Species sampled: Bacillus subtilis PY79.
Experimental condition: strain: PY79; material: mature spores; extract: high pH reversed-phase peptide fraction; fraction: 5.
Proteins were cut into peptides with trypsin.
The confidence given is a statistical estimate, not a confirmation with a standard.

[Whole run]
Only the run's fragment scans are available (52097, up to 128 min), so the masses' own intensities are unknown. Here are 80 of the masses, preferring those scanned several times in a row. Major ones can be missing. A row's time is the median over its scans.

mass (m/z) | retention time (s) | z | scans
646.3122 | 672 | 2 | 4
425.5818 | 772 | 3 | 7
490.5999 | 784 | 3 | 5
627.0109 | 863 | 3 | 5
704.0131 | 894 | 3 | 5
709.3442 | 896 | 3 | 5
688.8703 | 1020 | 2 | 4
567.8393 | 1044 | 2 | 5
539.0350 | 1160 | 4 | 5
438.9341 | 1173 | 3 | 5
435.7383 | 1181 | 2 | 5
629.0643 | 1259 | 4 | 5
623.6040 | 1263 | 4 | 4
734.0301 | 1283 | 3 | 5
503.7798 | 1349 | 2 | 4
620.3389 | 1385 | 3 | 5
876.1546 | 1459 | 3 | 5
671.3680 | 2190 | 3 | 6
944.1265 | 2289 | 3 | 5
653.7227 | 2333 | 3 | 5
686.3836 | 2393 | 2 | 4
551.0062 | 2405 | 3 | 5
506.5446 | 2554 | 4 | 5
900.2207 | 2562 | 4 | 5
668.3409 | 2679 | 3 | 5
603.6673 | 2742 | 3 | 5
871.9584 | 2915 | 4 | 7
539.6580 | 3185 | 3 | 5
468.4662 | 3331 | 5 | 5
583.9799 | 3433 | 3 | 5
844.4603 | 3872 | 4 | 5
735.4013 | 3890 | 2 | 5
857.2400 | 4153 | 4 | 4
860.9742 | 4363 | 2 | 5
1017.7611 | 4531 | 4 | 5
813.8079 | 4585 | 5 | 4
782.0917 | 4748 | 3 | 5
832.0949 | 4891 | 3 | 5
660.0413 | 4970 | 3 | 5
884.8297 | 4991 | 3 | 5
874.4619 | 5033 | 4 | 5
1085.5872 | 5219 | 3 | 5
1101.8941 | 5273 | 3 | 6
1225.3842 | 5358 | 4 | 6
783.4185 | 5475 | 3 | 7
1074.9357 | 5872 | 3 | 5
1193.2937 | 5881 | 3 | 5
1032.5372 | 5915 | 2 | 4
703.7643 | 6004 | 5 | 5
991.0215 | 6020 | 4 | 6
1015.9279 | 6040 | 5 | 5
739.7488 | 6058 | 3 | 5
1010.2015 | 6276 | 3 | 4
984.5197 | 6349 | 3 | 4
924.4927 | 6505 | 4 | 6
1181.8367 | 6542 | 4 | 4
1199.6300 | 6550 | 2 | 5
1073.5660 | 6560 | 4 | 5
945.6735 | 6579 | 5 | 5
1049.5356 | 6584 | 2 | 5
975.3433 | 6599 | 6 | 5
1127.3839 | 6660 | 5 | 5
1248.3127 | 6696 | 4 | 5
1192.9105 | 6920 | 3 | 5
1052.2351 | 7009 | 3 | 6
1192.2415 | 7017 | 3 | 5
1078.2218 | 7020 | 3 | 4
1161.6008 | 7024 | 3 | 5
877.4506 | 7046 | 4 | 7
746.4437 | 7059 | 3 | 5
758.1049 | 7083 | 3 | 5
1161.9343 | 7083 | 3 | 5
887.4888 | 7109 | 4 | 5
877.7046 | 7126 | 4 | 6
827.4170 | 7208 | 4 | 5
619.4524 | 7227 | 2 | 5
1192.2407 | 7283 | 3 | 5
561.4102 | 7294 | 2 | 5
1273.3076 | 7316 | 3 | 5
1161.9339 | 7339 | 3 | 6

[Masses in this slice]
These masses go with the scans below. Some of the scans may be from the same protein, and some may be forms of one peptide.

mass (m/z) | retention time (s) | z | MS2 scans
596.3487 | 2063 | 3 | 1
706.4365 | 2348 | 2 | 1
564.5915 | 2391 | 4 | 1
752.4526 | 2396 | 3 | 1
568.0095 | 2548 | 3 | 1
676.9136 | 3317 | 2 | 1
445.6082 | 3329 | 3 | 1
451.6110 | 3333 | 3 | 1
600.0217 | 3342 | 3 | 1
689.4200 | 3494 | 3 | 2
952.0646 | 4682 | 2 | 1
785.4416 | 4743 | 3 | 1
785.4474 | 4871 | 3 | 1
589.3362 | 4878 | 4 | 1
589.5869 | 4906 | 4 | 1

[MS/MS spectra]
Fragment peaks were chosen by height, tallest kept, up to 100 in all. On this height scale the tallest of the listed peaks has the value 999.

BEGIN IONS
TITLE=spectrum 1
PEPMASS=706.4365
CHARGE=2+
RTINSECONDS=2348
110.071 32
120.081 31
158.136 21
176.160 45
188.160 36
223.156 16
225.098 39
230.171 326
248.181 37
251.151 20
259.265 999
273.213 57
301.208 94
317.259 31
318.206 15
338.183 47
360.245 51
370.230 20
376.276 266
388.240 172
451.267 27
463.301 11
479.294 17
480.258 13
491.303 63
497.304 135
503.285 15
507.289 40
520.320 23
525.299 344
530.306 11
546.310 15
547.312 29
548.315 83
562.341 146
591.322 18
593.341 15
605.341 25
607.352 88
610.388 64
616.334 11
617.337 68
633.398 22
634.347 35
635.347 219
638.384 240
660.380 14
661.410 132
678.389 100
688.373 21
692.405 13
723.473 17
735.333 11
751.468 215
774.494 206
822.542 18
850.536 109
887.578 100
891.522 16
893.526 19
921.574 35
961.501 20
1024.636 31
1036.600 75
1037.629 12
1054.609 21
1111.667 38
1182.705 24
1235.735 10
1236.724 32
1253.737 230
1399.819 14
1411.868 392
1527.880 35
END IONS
What it could be:
* (+229.16)-ASHILVADK(+229.16) (99%)
Fragment matches: H immonium = 110.071 | int(HI-CO) = 223.156 | int(SH) = 225.098 | whole tag = 230.171 | int(HI) = 251.151 | a1+ = 273.213 | b1+ = 301.208 | int(SHI) = 338.183 | a2+ = 360.245 | b2-H2O+ = 370.230 | y1+ = 376.276 | b2+ = 388.240 | int(SHIL) = 451.267 | int(HILV) = 463.301 | y2+ = 491.303 | a3+ = 497.304 | b3-H2O+ = 507.289 | b3+ = 525.299 | y3+ = 562.341 | a4+ = 610.388 | b4+ = 638.384 | y4+ = 661.410 | a5+ = 723.473 | b5+ = 751.468 | y5+ = 774.494 | a6+ = 822.542 | b6+ = 850.536 | y6+ = 887.578 | b7+ = 921.574 | y7+ = 1024.636 | b8+ = 1036.600 | y8+ = 1111.667 | precursor+ = 1411.868

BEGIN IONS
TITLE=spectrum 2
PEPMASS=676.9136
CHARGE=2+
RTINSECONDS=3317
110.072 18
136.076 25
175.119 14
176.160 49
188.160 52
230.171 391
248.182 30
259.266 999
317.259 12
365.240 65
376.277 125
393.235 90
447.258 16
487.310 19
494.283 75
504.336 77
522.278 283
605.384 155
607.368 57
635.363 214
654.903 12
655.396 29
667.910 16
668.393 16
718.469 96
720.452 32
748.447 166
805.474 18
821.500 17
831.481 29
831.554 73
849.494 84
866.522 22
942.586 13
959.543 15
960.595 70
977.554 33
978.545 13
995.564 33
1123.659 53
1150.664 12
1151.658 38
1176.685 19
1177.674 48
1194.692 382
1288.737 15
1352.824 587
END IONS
What it could be:
* (+229.16)-YELLTQK(+229.16) (99%)
Fragment matches: Y immonium = 136.076 | whole tag = 230.171 | a1+ = 365.240 | y1+ = 376.277 | b1+ = 393.235 | y2-NH3+ = 487.310 | a2+ = 494.283 | y2+ = 504.336 | b2+ = 522.278 | y3+ = 605.384 | a3+ = 607.368 | b3+ = 635.363 | precursor-H2O++ = 667.910 | y4+ = 718.469 | a4+ = 720.452 | b4+ = 748.447 | a5+ = 821.500 | b5-H2O+ = 831.481 | y5+ = 831.554 | b5+ = 849.494 | y6-H2O+ = 942.586 | b6-H2O+ = 959.543 | y6+ = 960.595 | b6+ = 977.554 | precursor+ = 1352.824

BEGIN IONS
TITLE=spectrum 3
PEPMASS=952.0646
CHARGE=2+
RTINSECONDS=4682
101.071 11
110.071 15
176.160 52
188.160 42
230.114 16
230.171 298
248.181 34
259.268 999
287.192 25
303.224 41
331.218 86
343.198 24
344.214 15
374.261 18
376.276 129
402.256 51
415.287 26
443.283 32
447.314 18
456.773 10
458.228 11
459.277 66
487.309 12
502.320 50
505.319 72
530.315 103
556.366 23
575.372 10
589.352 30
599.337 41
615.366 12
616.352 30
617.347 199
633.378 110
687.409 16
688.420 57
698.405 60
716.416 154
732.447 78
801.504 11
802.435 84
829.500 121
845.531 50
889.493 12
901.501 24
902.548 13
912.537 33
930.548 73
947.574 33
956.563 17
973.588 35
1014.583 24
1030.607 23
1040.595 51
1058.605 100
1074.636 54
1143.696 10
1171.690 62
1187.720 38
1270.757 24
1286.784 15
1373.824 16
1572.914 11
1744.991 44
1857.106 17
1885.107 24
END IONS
What it could be:
* (+229.16)-TAGASVLTQLVQEK(+229.16) (99%)
Fragment matches: Q immonium = 101.071 | int(TQ) = 230.114 | whole tag = 230.171 | a1+ = 303.224 | b1+ = 331.218 | int(LTQ) = 343.198 | a2+ = 374.261 | y1+ = 376.276 | b2+ = 402.256 | b3+ = 459.277 | y2-H2O+ = 487.309 | a4+ = 502.320 | y2+ = 505.319 | b4+ = 530.315 | a5+ = 589.352 | b5-H2O+ = 599.337 | y3-H2O+ = 615.366 | y3-NH3+ = 616.352 | b5+ = 617.347 | y3+ = 633.378 | y10++ = 687.409 | a6+ = 688.420 | b6-H2O+ = 698.405 | b6+ = 716.416 | y4+ = 732.447 | a7+ = 801.504 | b7+ = 829.500 | y5+ = 845.531 | a8+ = 902.548 | b8-H2O+ = 912.537 | b8+ = 930.548 | y6-NH3+ = 956.563 | y6+ = 973.588 | a9+ = 1030.607 | b9-H2O+ = 1040.595 | b9+ = 1058.605 | y7+ = 1074.636 | a10+ = 1143.696 | b10+ = 1171.690 | y8+ = 1187.720 | b11+ = 1270.757 | y9+ = 1286.784 | y10+ = 1373.824 | y13+ = 1572.914

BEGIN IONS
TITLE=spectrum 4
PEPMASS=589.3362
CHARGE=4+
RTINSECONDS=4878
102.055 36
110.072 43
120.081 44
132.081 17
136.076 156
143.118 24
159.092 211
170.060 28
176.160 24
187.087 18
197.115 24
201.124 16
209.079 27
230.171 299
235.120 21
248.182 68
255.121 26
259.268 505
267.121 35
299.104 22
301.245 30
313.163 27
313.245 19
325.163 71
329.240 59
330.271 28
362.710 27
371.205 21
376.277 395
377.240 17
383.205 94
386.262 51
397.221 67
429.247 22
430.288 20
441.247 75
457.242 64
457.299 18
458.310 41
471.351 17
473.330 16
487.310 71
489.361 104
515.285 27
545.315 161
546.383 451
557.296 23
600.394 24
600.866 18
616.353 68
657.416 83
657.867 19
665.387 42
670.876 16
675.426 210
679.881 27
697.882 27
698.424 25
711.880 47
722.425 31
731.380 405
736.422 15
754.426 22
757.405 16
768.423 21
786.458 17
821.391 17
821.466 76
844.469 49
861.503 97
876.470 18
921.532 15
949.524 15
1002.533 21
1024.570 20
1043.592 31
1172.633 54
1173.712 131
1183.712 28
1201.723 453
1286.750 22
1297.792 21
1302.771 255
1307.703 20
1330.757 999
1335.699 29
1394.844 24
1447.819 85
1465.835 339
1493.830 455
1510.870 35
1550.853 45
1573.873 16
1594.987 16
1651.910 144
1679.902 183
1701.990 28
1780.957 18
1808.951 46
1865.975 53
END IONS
What it could be:
* (+229.16)-VTDADIK(+229.16)EYWEGLK(+229.16) (99%)
Fragment matches: E immonium = 102.055 | Y immonium = 136.076 | W immonium = 159.092 | whole tag = 230.171 | a1+ = 301.245 | b1+ = 329.240 | y1+ = 376.277 | b2+ = 430.288 | y2-H2O+ = 471.351 | int(K(+229.16)E) = 487.310 | y2+ = 489.361 | b3+ = 545.315 | y3+ = 546.383 | int(IK(+229.16)E) = 600.394 | b4+ = 616.353 | y4-H2O+ = 657.416 | y4+ = 675.426 | b5+ = 731.380 | b6+ = 844.469 | y5+ = 861.503 | y6+ = 1024.570 | b7-H2O+ = 1183.712 | b7+ = 1201.723 | a8+ = 1302.771 | b8+ = 1330.757 | a9+ = 1465.835 | b9+ = 1493.830 | y8+ = 1510.870 | a10+ = 1651.910 | b10+ = 1679.902 | a11+ = 1780.957 | b11+ = 1808.951 | b12+ = 1865.975

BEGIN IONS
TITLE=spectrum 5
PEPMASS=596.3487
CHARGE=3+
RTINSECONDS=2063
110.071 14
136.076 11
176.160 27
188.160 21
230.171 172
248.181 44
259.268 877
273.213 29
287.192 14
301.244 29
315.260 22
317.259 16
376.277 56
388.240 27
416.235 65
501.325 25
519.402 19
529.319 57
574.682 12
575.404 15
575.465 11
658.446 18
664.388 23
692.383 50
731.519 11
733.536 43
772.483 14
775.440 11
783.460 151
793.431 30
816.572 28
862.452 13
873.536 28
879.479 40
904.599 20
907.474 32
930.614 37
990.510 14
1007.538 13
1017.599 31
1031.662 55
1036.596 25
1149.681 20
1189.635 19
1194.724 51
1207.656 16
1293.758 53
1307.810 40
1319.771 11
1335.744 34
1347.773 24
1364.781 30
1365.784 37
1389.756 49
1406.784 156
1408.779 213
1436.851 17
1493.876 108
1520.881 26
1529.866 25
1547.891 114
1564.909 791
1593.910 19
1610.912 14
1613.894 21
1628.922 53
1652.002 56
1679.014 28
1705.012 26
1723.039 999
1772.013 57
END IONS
What it could be:
* (+229.16)-GELYTNM(+15.99)K(+229.16)K(+229.16) (90%)
Fragment matches: Y immonium = 136.076 | whole tag = 230.171 | b1+ = 287.192 | y1+ = 376.277 | a2+ = 388.240 | b2+ = 416.235 | a3+ = 501.325 | b3+ = 529.319 | a4+ = 664.388 | b4+ = 692.383 | y2+ = 733.536 | b5+ = 793.431 | y3-CH4SO+ = 816.572 | a6+ = 879.479 | b6+ = 907.474 | y4-CH4SO+ = 930.614 | b7-CH4SO+ = 990.510 | y5-CH4SO+ = 1031.662 | y6-CH4SO+ = 1194.724 | y7-CH4SO+ = 1307.810 | b8-CH4SO+ = 1347.773 | y8-CH4SO+ = 1436.851

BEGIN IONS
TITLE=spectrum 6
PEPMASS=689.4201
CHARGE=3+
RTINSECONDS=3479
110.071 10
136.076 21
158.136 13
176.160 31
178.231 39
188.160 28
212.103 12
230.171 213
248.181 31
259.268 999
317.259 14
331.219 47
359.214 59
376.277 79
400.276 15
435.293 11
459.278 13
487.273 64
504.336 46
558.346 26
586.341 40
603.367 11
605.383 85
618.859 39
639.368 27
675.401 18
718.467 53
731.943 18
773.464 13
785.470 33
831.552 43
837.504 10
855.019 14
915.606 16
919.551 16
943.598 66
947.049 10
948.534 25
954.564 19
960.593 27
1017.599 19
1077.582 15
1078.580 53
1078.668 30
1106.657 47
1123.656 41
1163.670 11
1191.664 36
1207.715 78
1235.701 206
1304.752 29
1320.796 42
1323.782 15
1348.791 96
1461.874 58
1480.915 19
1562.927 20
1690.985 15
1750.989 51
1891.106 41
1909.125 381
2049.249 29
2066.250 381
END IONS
Relative to scan 2, this peptide measures about 713.43 Da heavier. Recurring here: scan 2's y1+, y2+, y3+, y4+, y5+ and y6+. Shifted by that mass: scan 2's b1+ to 1106.657 (b5+ here), b2+ to 1235.701 (b6+ here), b3+ to 1348.791 (b7+ here), b4+ to 1461.874 (b8+ here), b5+ to 1562.927 (b9+ here).
What it could be:
* (+229.16)-EQVK(+229.16)YELLTQK(+229.16) (99%)
Fragment matches: Y immonium = 136.076 | whole tag = 230.171 | a1+ = 331.219 | b1+ = 359.214 | y1+ = 376.277 | a2+ = 459.278 | b2+ = 487.273 | y2+ = 504.336 | a3+ = 558.346 | b3+ = 586.341 | y3+ = 605.383 | y4+ = 718.467 | y5+ = 831.552 | a4+ = 915.606 | b4+ = 943.598 | y6+ = 960.593 | a5+ = 1078.668 | b5+ = 1106.657 | y7+ = 1123.656 | a6+ = 1207.715 | b6+ = 1235.701 | a7+ = 1320.796 | b7+ = 1348.791 | b8+ = 1461.874 | y8+ = 1480.915 | b9+ = 1562.927 | b10+ = 1690.985 | precursor+ = 2066.250

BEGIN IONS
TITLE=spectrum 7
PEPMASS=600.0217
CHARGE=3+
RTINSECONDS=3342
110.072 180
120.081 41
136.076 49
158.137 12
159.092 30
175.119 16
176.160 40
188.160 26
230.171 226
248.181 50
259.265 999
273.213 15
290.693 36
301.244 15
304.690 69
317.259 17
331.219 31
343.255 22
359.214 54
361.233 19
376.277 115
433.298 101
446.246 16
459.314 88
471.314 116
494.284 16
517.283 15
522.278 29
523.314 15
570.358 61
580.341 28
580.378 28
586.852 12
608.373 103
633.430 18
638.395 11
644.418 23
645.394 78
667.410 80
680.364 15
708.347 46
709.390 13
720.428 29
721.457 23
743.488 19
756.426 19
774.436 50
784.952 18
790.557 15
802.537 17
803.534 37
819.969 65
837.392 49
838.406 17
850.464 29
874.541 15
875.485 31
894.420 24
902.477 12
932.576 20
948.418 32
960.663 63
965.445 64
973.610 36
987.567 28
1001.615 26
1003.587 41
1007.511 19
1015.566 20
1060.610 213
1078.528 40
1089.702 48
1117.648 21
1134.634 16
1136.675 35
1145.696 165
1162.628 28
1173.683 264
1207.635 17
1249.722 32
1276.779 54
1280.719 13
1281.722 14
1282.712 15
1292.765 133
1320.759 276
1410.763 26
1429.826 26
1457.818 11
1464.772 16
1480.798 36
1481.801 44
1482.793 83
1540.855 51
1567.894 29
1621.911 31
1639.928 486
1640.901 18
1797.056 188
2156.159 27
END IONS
What it could be:
* (+229.16)-EYWEGLK(+229.16)GK(+229.16) with an M+1 precursor (90%)
Fragment matches: Y immonium = 136.076 | W immonium = 159.092 | whole tag = 230.171 | a1+ = 331.219 | b1+ = 359.214 | y1+ = 376.277 | y2+ = 433.298 | a2+ = 494.284 | b2+ = 522.278 | y7++ = 638.395 | a3+ = 680.364 | y3+ = 790.557 | b5+ = 894.420 | y5+ = 960.663 | b6+ = 1007.511 | y6+ = 1089.702 | precursor+ = 1797.056

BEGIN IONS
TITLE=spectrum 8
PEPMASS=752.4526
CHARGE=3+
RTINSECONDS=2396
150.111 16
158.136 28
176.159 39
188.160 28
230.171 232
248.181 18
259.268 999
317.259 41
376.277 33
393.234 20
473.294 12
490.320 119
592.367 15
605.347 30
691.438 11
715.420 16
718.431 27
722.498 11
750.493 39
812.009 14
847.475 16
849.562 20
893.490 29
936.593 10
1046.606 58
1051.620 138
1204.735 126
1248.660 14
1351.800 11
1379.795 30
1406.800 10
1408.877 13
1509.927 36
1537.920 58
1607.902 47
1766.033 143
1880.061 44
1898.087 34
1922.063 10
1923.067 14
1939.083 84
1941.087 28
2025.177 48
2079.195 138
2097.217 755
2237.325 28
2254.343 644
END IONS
What it could be:
* (+229.16)-YK(+229.16)VSDK(+229.16)EIDNK(+229.16) (99%)
Fragment matches: whole tag = 230.171 | y1+ = 376.277 | b1+ = 393.234 | y2-NH3+ = 473.294 | y2+ = 490.320 | y3+ = 605.347 | int(DK(+229.16)EI) = 715.420 | y4+ = 718.431 | a2+ = 722.498 | b2+ = 750.493 | y5+ = 847.475 | b3+ = 849.562 | b4+ = 936.593 | b5+ = 1051.620 | y6+ = 1204.735 | y8+ = 1406.800 | b6+ = 1408.877 | a7+ = 1509.927 | b7+ = 1537.920 | b9+ = 1766.033 | b10+ = 1880.061

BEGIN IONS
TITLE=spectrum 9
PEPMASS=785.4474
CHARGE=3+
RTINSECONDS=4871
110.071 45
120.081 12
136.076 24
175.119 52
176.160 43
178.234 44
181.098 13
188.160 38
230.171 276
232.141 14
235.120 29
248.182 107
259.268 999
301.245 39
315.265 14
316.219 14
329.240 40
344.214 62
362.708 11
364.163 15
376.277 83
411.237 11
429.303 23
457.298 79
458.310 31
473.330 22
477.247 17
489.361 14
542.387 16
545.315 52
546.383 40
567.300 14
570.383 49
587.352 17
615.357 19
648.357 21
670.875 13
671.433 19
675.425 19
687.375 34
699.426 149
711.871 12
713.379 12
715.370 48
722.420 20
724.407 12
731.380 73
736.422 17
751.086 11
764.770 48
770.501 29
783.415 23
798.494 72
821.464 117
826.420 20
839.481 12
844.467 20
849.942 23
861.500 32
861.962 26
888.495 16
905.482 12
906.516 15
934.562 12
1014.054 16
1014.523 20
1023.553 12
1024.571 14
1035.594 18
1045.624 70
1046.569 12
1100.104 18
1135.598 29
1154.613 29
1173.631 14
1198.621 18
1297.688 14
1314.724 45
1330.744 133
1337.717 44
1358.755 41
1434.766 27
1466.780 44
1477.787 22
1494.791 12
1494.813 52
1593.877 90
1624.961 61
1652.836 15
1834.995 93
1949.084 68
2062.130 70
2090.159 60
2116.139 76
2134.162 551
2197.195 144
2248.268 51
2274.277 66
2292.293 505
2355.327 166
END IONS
Same neutral mass as scan 4, in a different charge state and at about the same time. Recurring here: that scan's b5+, b6+, y1+, y2+, y3+, y4+, y5+ and y6+.
What it could be:
* (+229.16)-VTDADIK(+229.16)EYWEGLK(+229.16) (90%)
Fragment matches: Y immonium = 136.076 | whole tag = 230.171 | a1+ = 301.245 | b1+ = 329.240 | y1+ = 376.277 | y2+ = 489.361 | b3+ = 545.315 | y3+ = 546.383 | y4+ = 675.425 | b5+ = 731.380 | b6+ = 844.467 | y5+ = 861.500 | y6+ = 1024.571 | y7-H2O+ = 1135.598

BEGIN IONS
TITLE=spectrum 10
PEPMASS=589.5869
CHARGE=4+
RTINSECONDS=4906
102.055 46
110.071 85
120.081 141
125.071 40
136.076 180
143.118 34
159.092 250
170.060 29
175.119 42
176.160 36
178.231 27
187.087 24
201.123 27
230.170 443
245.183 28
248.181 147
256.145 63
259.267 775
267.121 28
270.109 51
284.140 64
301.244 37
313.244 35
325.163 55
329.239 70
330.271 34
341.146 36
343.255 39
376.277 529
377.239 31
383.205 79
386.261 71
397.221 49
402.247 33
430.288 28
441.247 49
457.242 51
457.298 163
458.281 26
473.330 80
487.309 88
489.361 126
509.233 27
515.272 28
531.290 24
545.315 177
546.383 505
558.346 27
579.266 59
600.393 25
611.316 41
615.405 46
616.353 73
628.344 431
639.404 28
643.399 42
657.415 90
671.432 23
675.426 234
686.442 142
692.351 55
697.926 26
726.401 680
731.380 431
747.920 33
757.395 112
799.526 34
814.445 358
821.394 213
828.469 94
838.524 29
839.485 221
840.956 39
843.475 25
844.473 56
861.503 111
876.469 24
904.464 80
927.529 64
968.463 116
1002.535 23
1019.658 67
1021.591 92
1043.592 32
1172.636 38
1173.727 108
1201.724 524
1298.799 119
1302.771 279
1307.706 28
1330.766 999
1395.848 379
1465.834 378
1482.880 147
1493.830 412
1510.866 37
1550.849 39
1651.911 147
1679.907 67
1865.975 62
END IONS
What it could be:
* (+229.16)-VTDADIK(+229.16)EYWEGLK(+229.16) with an M+1 precursor (99%)
Fragment matches: E immonium = 102.055 | Y immonium = 136.076 | W immonium = 159.092 | whole tag = 230.170 | y2++ = 245.183 | a1+ = 301.244 | b1+ = 329.239 | y1+ = 376.277 | b2+ = 430.288 | y2+ = 489.361 | b3+ = 545.315 | y3+ = 546.383 | int(IK(+229.16)E) = 600.393 | b4+ = 616.353 | y4-H2O+ = 657.415 | y4+ = 675.426 | b5+ = 731.380 | y5+ = 861.503 | a7+ = 1173.727 | b7+ = 1201.724 | a8+ = 1302.771 | b8+ = 1330.766 | a9+ = 1465.834 | b9+ = 1493.830 | y8+ = 1510.866 | a10+ = 1651.911 | b10+ = 1679.907 | b12+ = 1865.975

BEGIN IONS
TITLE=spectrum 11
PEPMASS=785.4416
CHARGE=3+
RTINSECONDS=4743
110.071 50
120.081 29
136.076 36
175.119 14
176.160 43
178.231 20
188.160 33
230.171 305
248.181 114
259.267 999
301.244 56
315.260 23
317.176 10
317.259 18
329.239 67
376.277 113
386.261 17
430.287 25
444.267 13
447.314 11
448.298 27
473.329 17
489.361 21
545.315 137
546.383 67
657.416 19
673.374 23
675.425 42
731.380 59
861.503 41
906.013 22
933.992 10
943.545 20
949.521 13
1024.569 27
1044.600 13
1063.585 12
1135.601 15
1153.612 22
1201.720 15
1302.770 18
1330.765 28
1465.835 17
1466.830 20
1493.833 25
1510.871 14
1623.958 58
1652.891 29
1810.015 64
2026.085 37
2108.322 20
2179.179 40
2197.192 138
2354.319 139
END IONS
Same neutral mass as scan 4, at another charge, but 2 min earlier. The peaks in common include that scan's b9+, y1+, y2+, y3+, y4+, y5+, y6+ and y8+.
What it could be:
* (+229.16)-VTDADIK(+229.16)EYWEGLK(+229.16) (99%)
Fragment matches: Y immonium = 136.076 | whole tag = 230.171 | a1+ = 301.244 | b1+ = 329.239 | y1+ = 376.277 | b2+ = 430.287 | y2+ = 489.361 | b3+ = 545.315 | y3+ = 546.383 | y4-H2O+ = 657.416 | y4+ = 675.425 | b5+ = 731.380 | y5+ = 861.503 | y6+ = 1024.569 | y7-H2O+ = 1135.601 | y7+ = 1153.612 | b7+ = 1201.720 | a8+ = 1302.770 | b8+ = 1330.765 | a9+ = 1465.835 | a9+ iso1 = 1466.830 | b9+ = 1493.833 | y8+ = 1510.871 | y9+ = 1623.958 | y11+ = 1810.015 | y13+ = 2026.085 | precursor+ = 2354.319

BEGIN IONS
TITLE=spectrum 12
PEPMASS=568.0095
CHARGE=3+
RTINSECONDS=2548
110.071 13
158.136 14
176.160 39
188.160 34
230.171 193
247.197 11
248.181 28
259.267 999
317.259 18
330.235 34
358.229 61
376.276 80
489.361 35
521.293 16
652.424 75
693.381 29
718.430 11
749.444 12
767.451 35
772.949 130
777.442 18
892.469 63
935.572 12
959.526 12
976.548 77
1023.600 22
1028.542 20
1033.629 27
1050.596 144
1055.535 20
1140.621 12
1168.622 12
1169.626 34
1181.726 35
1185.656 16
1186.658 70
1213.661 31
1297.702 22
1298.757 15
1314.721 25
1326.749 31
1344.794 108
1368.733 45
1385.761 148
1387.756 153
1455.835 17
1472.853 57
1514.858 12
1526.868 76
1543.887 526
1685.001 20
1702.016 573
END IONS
What it could be:
* (+229.16)-QYGK(+229.16)DYLK(+229.16) (99%)
Fragment matches: whole tag = 230.171 | a1+ = 330.235 | b1+ = 358.229 | y1+ = 376.276 | y2+ = 489.361 | b2+ = 521.293 | y3+ = 652.424 | y4-H2O+ = 749.444 | y4+ = 767.451 | b4+ = 935.572 | b5+ = 1050.596 | y6+ = 1181.726 | b6+ = 1213.661 | a7+ = 1298.757 | b7+ = 1326.749 | y7+ = 1344.794 | precursor+ = 1702.016

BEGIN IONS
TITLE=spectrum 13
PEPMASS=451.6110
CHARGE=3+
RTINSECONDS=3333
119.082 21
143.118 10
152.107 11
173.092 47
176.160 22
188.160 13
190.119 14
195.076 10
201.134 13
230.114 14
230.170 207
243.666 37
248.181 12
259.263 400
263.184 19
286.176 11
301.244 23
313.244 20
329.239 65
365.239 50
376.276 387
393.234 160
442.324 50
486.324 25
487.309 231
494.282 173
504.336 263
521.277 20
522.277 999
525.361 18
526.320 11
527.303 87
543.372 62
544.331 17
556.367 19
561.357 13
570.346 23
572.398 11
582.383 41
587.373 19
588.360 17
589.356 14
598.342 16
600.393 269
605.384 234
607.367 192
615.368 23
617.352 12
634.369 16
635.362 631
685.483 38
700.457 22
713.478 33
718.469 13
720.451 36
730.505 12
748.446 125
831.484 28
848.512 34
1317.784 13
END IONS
The same neutral mass as scan 2, at another charge and at about the same time. The peaks in common include scan 2's b1+, b2+, b3+, b4+, y1+, y2+, y3+ and y4+.
What it could be:
* (+229.16)-YELLTQK(+229.16) (99%)
Fragment matches: int(TQ) = 230.114 | whole tag = 230.170 | a1+ = 365.239 | y1+ = 376.276 | b1+ = 393.234 | y2-H2O+ = 486.324 | y2-NH3+ = 487.309 | a2+ = 494.282 | y2+ = 504.336 | b2+ = 522.277 | y3-H2O+ = 587.373 | y3-NH3+ = 588.360 | y3+ = 605.384 | a3+ = 607.367 | b3-H2O+ = 617.352 | b3+ = 635.362 | y4-H2O+ = 700.457 | y4+ = 718.469 | a4+ = 720.451 | b4+ = 748.446 | b5-H2O+ = 831.484

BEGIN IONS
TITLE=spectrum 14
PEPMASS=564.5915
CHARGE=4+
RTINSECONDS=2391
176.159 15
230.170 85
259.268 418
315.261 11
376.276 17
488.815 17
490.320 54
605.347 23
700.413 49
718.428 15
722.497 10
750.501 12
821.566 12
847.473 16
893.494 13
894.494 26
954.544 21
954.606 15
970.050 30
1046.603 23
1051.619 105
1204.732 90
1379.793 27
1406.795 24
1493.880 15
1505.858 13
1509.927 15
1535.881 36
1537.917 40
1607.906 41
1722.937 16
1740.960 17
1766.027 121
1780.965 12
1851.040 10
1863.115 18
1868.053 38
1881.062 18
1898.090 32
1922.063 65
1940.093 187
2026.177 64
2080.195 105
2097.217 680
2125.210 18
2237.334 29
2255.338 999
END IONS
Same neutral mass as scan 8, in a different charge state and at about the same time. The peaks in common include that scan's b9+, y1+, y2+, y3+, y4+, y5+, y6+ and y8+.
What it could be:
* (+229.16)-YK(+229.16)VSDK(+229.16)EIDNK(+229.16) (99%)
Fragment matches: whole tag = 230.170 | y1+ = 376.276 | y2+ = 490.320 | y3+ = 605.347 | y4-H2O+ = 700.413 | y4+ = 718.428 | a2+ = 722.497 | a3+ = 821.566 | y5+ = 847.473 | b5+ = 1051.619 | y6+ = 1204.732 | y8+ = 1406.795 | y9+ = 1505.858 | a7+ = 1509.927 | b7+ = 1537.917 | b9+ = 1766.027 | y10+ = 1863.115 | precursor+ = 2255.338

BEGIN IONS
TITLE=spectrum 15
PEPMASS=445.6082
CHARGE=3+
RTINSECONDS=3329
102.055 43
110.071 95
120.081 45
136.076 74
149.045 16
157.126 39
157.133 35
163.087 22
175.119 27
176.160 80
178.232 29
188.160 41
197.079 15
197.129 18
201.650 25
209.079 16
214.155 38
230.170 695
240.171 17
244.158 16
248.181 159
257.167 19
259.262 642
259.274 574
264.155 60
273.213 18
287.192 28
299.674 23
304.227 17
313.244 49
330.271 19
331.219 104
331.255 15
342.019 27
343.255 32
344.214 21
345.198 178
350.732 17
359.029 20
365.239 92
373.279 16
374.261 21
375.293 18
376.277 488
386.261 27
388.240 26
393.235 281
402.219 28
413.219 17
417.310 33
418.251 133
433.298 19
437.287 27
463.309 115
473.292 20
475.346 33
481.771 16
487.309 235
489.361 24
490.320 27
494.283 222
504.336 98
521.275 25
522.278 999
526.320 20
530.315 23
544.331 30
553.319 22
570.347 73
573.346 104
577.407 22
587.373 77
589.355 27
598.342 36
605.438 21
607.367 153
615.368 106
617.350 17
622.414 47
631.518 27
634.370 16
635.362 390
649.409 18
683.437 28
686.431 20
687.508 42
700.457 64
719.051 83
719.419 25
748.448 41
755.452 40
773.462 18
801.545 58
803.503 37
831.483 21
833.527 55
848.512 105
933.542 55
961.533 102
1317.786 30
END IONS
Compared with scan 13, the neutral mass is about 18.01 Da lighter. The peaks in common include scan 13's b1+, b2+, b3+, b4+, y1+ and y2+. Shifted by that mass: that scan's y3+ to 587.373, y4+ to 700.457.
What it could be:
* (+229.16)-YELLT(-18.01)QK(+229.16) (90%)
Fragment matches: E immonium = 102.055 | Y immonium = 136.076 | whole tag = 230.170 | y2-NH3++ = 244.158 | y4++ = 350.732 | a1+ = 365.239 | y1+ = 376.277 | b1+ = 393.235 | y2-NH3+ = 487.309 | a2+ = 494.283 | y2+ = 504.336 | b2+ = 522.278 | y3-NH3+ = 570.347 | y3+ = 587.373 | a3+ = 607.367 | b3-H2O+ = 617.350 | b3+ = 635.362 | y4-NH3+ = 683.437 | y4+ = 700.457 | b4+ = 748.448 | b5+ = 831.483

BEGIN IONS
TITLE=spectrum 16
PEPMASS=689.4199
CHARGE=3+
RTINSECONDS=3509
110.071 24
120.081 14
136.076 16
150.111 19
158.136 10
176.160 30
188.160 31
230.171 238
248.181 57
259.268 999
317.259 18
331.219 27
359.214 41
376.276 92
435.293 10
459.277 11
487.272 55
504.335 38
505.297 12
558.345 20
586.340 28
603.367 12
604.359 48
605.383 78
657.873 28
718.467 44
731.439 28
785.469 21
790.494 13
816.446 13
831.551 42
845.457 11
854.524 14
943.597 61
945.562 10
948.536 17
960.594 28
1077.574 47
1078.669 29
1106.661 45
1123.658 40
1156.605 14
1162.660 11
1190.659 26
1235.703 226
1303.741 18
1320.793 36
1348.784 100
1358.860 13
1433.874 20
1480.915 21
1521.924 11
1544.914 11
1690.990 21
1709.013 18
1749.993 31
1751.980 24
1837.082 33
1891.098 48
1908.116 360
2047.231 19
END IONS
The same precursor as scan 6. Recurring here: scan 6's y1+, y2+, y3+, y4+, y5+, y6+, y7+ and y8+.
What it could be:
* (+229.16)-EQVK(+229.16)YELLTQK(+229.16) (99%)
Fragment matches: Y immonium = 136.076 | whole tag = 230.171 | a1+ = 331.219 | b1+ = 359.214 | y1+ = 376.276 | a2+ = 459.277 | b2+ = 487.272 | y2+ = 504.335 | a3+ = 558.345 | b3+ = 586.340 | y3+ = 605.383 | y4+ = 718.467 | b8++ = 731.439 | y9++ = 790.494 | y5+ = 831.551 | y10++ = 854.524 | b4+ = 943.597 | y6+ = 960.594 | a5+ = 1078.669 | b5+ = 1106.661 | y7+ = 1123.658 | b6+ = 1235.703 | a7+ = 1320.793 | b7+ = 1348.784 | y8+ = 1480.915 | b9-H2O+ = 1544.914 | b10+ = 1690.990

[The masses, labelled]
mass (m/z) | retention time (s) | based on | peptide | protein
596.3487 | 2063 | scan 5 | (+229.16)-GELYTNM(+15.99)K(+229.16)K(+229.16) | prsA
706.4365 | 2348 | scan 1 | (+229.16)-ASHILVADK(+229.16) | prsA
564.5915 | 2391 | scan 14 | (+229.16)-YK(+229.16)VSDK(+229.16)EIDNK(+229.16) | prsA
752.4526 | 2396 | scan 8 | (+229.16)-YK(+229.16)VSDK(+229.16)EIDNK(+229.16) | prsA
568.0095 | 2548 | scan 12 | (+229.16)-QYGK(+229.16)DYLK(+229.16) | prsA
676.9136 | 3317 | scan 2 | (+229.16)-YELLTQK(+229.16) | prsA
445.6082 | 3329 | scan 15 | (+229.16)-YELLT(-18.01)QK(+229.16) | prsA
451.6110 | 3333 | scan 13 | (+229.16)-YELLTQK(+229.16) | prsA
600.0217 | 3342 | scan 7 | (+229.16)-EYWEGLK(+229.16)GK(+229.16) with an M+1 precursor | prsA
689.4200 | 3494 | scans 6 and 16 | (+229.16)-EQVK(+229.16)YELLTQK(+229.16) | prsA
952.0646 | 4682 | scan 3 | (+229.16)-TAGASVLTQLVQEK(+229.16) | prsA
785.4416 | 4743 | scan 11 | (+229.16)-VTDADIK(+229.16)EYWEGLK(+229.16) | prsA
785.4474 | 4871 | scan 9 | (+229.16)-VTDADIK(+229.16)EYWEGLK(+229.16) | prsA
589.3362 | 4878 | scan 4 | (+229.16)-VTDADIK(+229.16)EYWEGLK(+229.16) | prsA
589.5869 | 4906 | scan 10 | (+229.16)-VTDADIK(+229.16)EYWEGLK(+229.16) with an M+1 precursor | prsA

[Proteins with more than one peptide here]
- Scans 1, 2, 3, 4, 5, 6, 7, 8, 9, 10, 11, 12, 13, 14, 15 and 16: 9 peptides of Foldase protein PrsA (prsA, P24327). These scans cover residues 39-61, 67-77, 95-113, 121-136 and 139-147 of its 292 residues.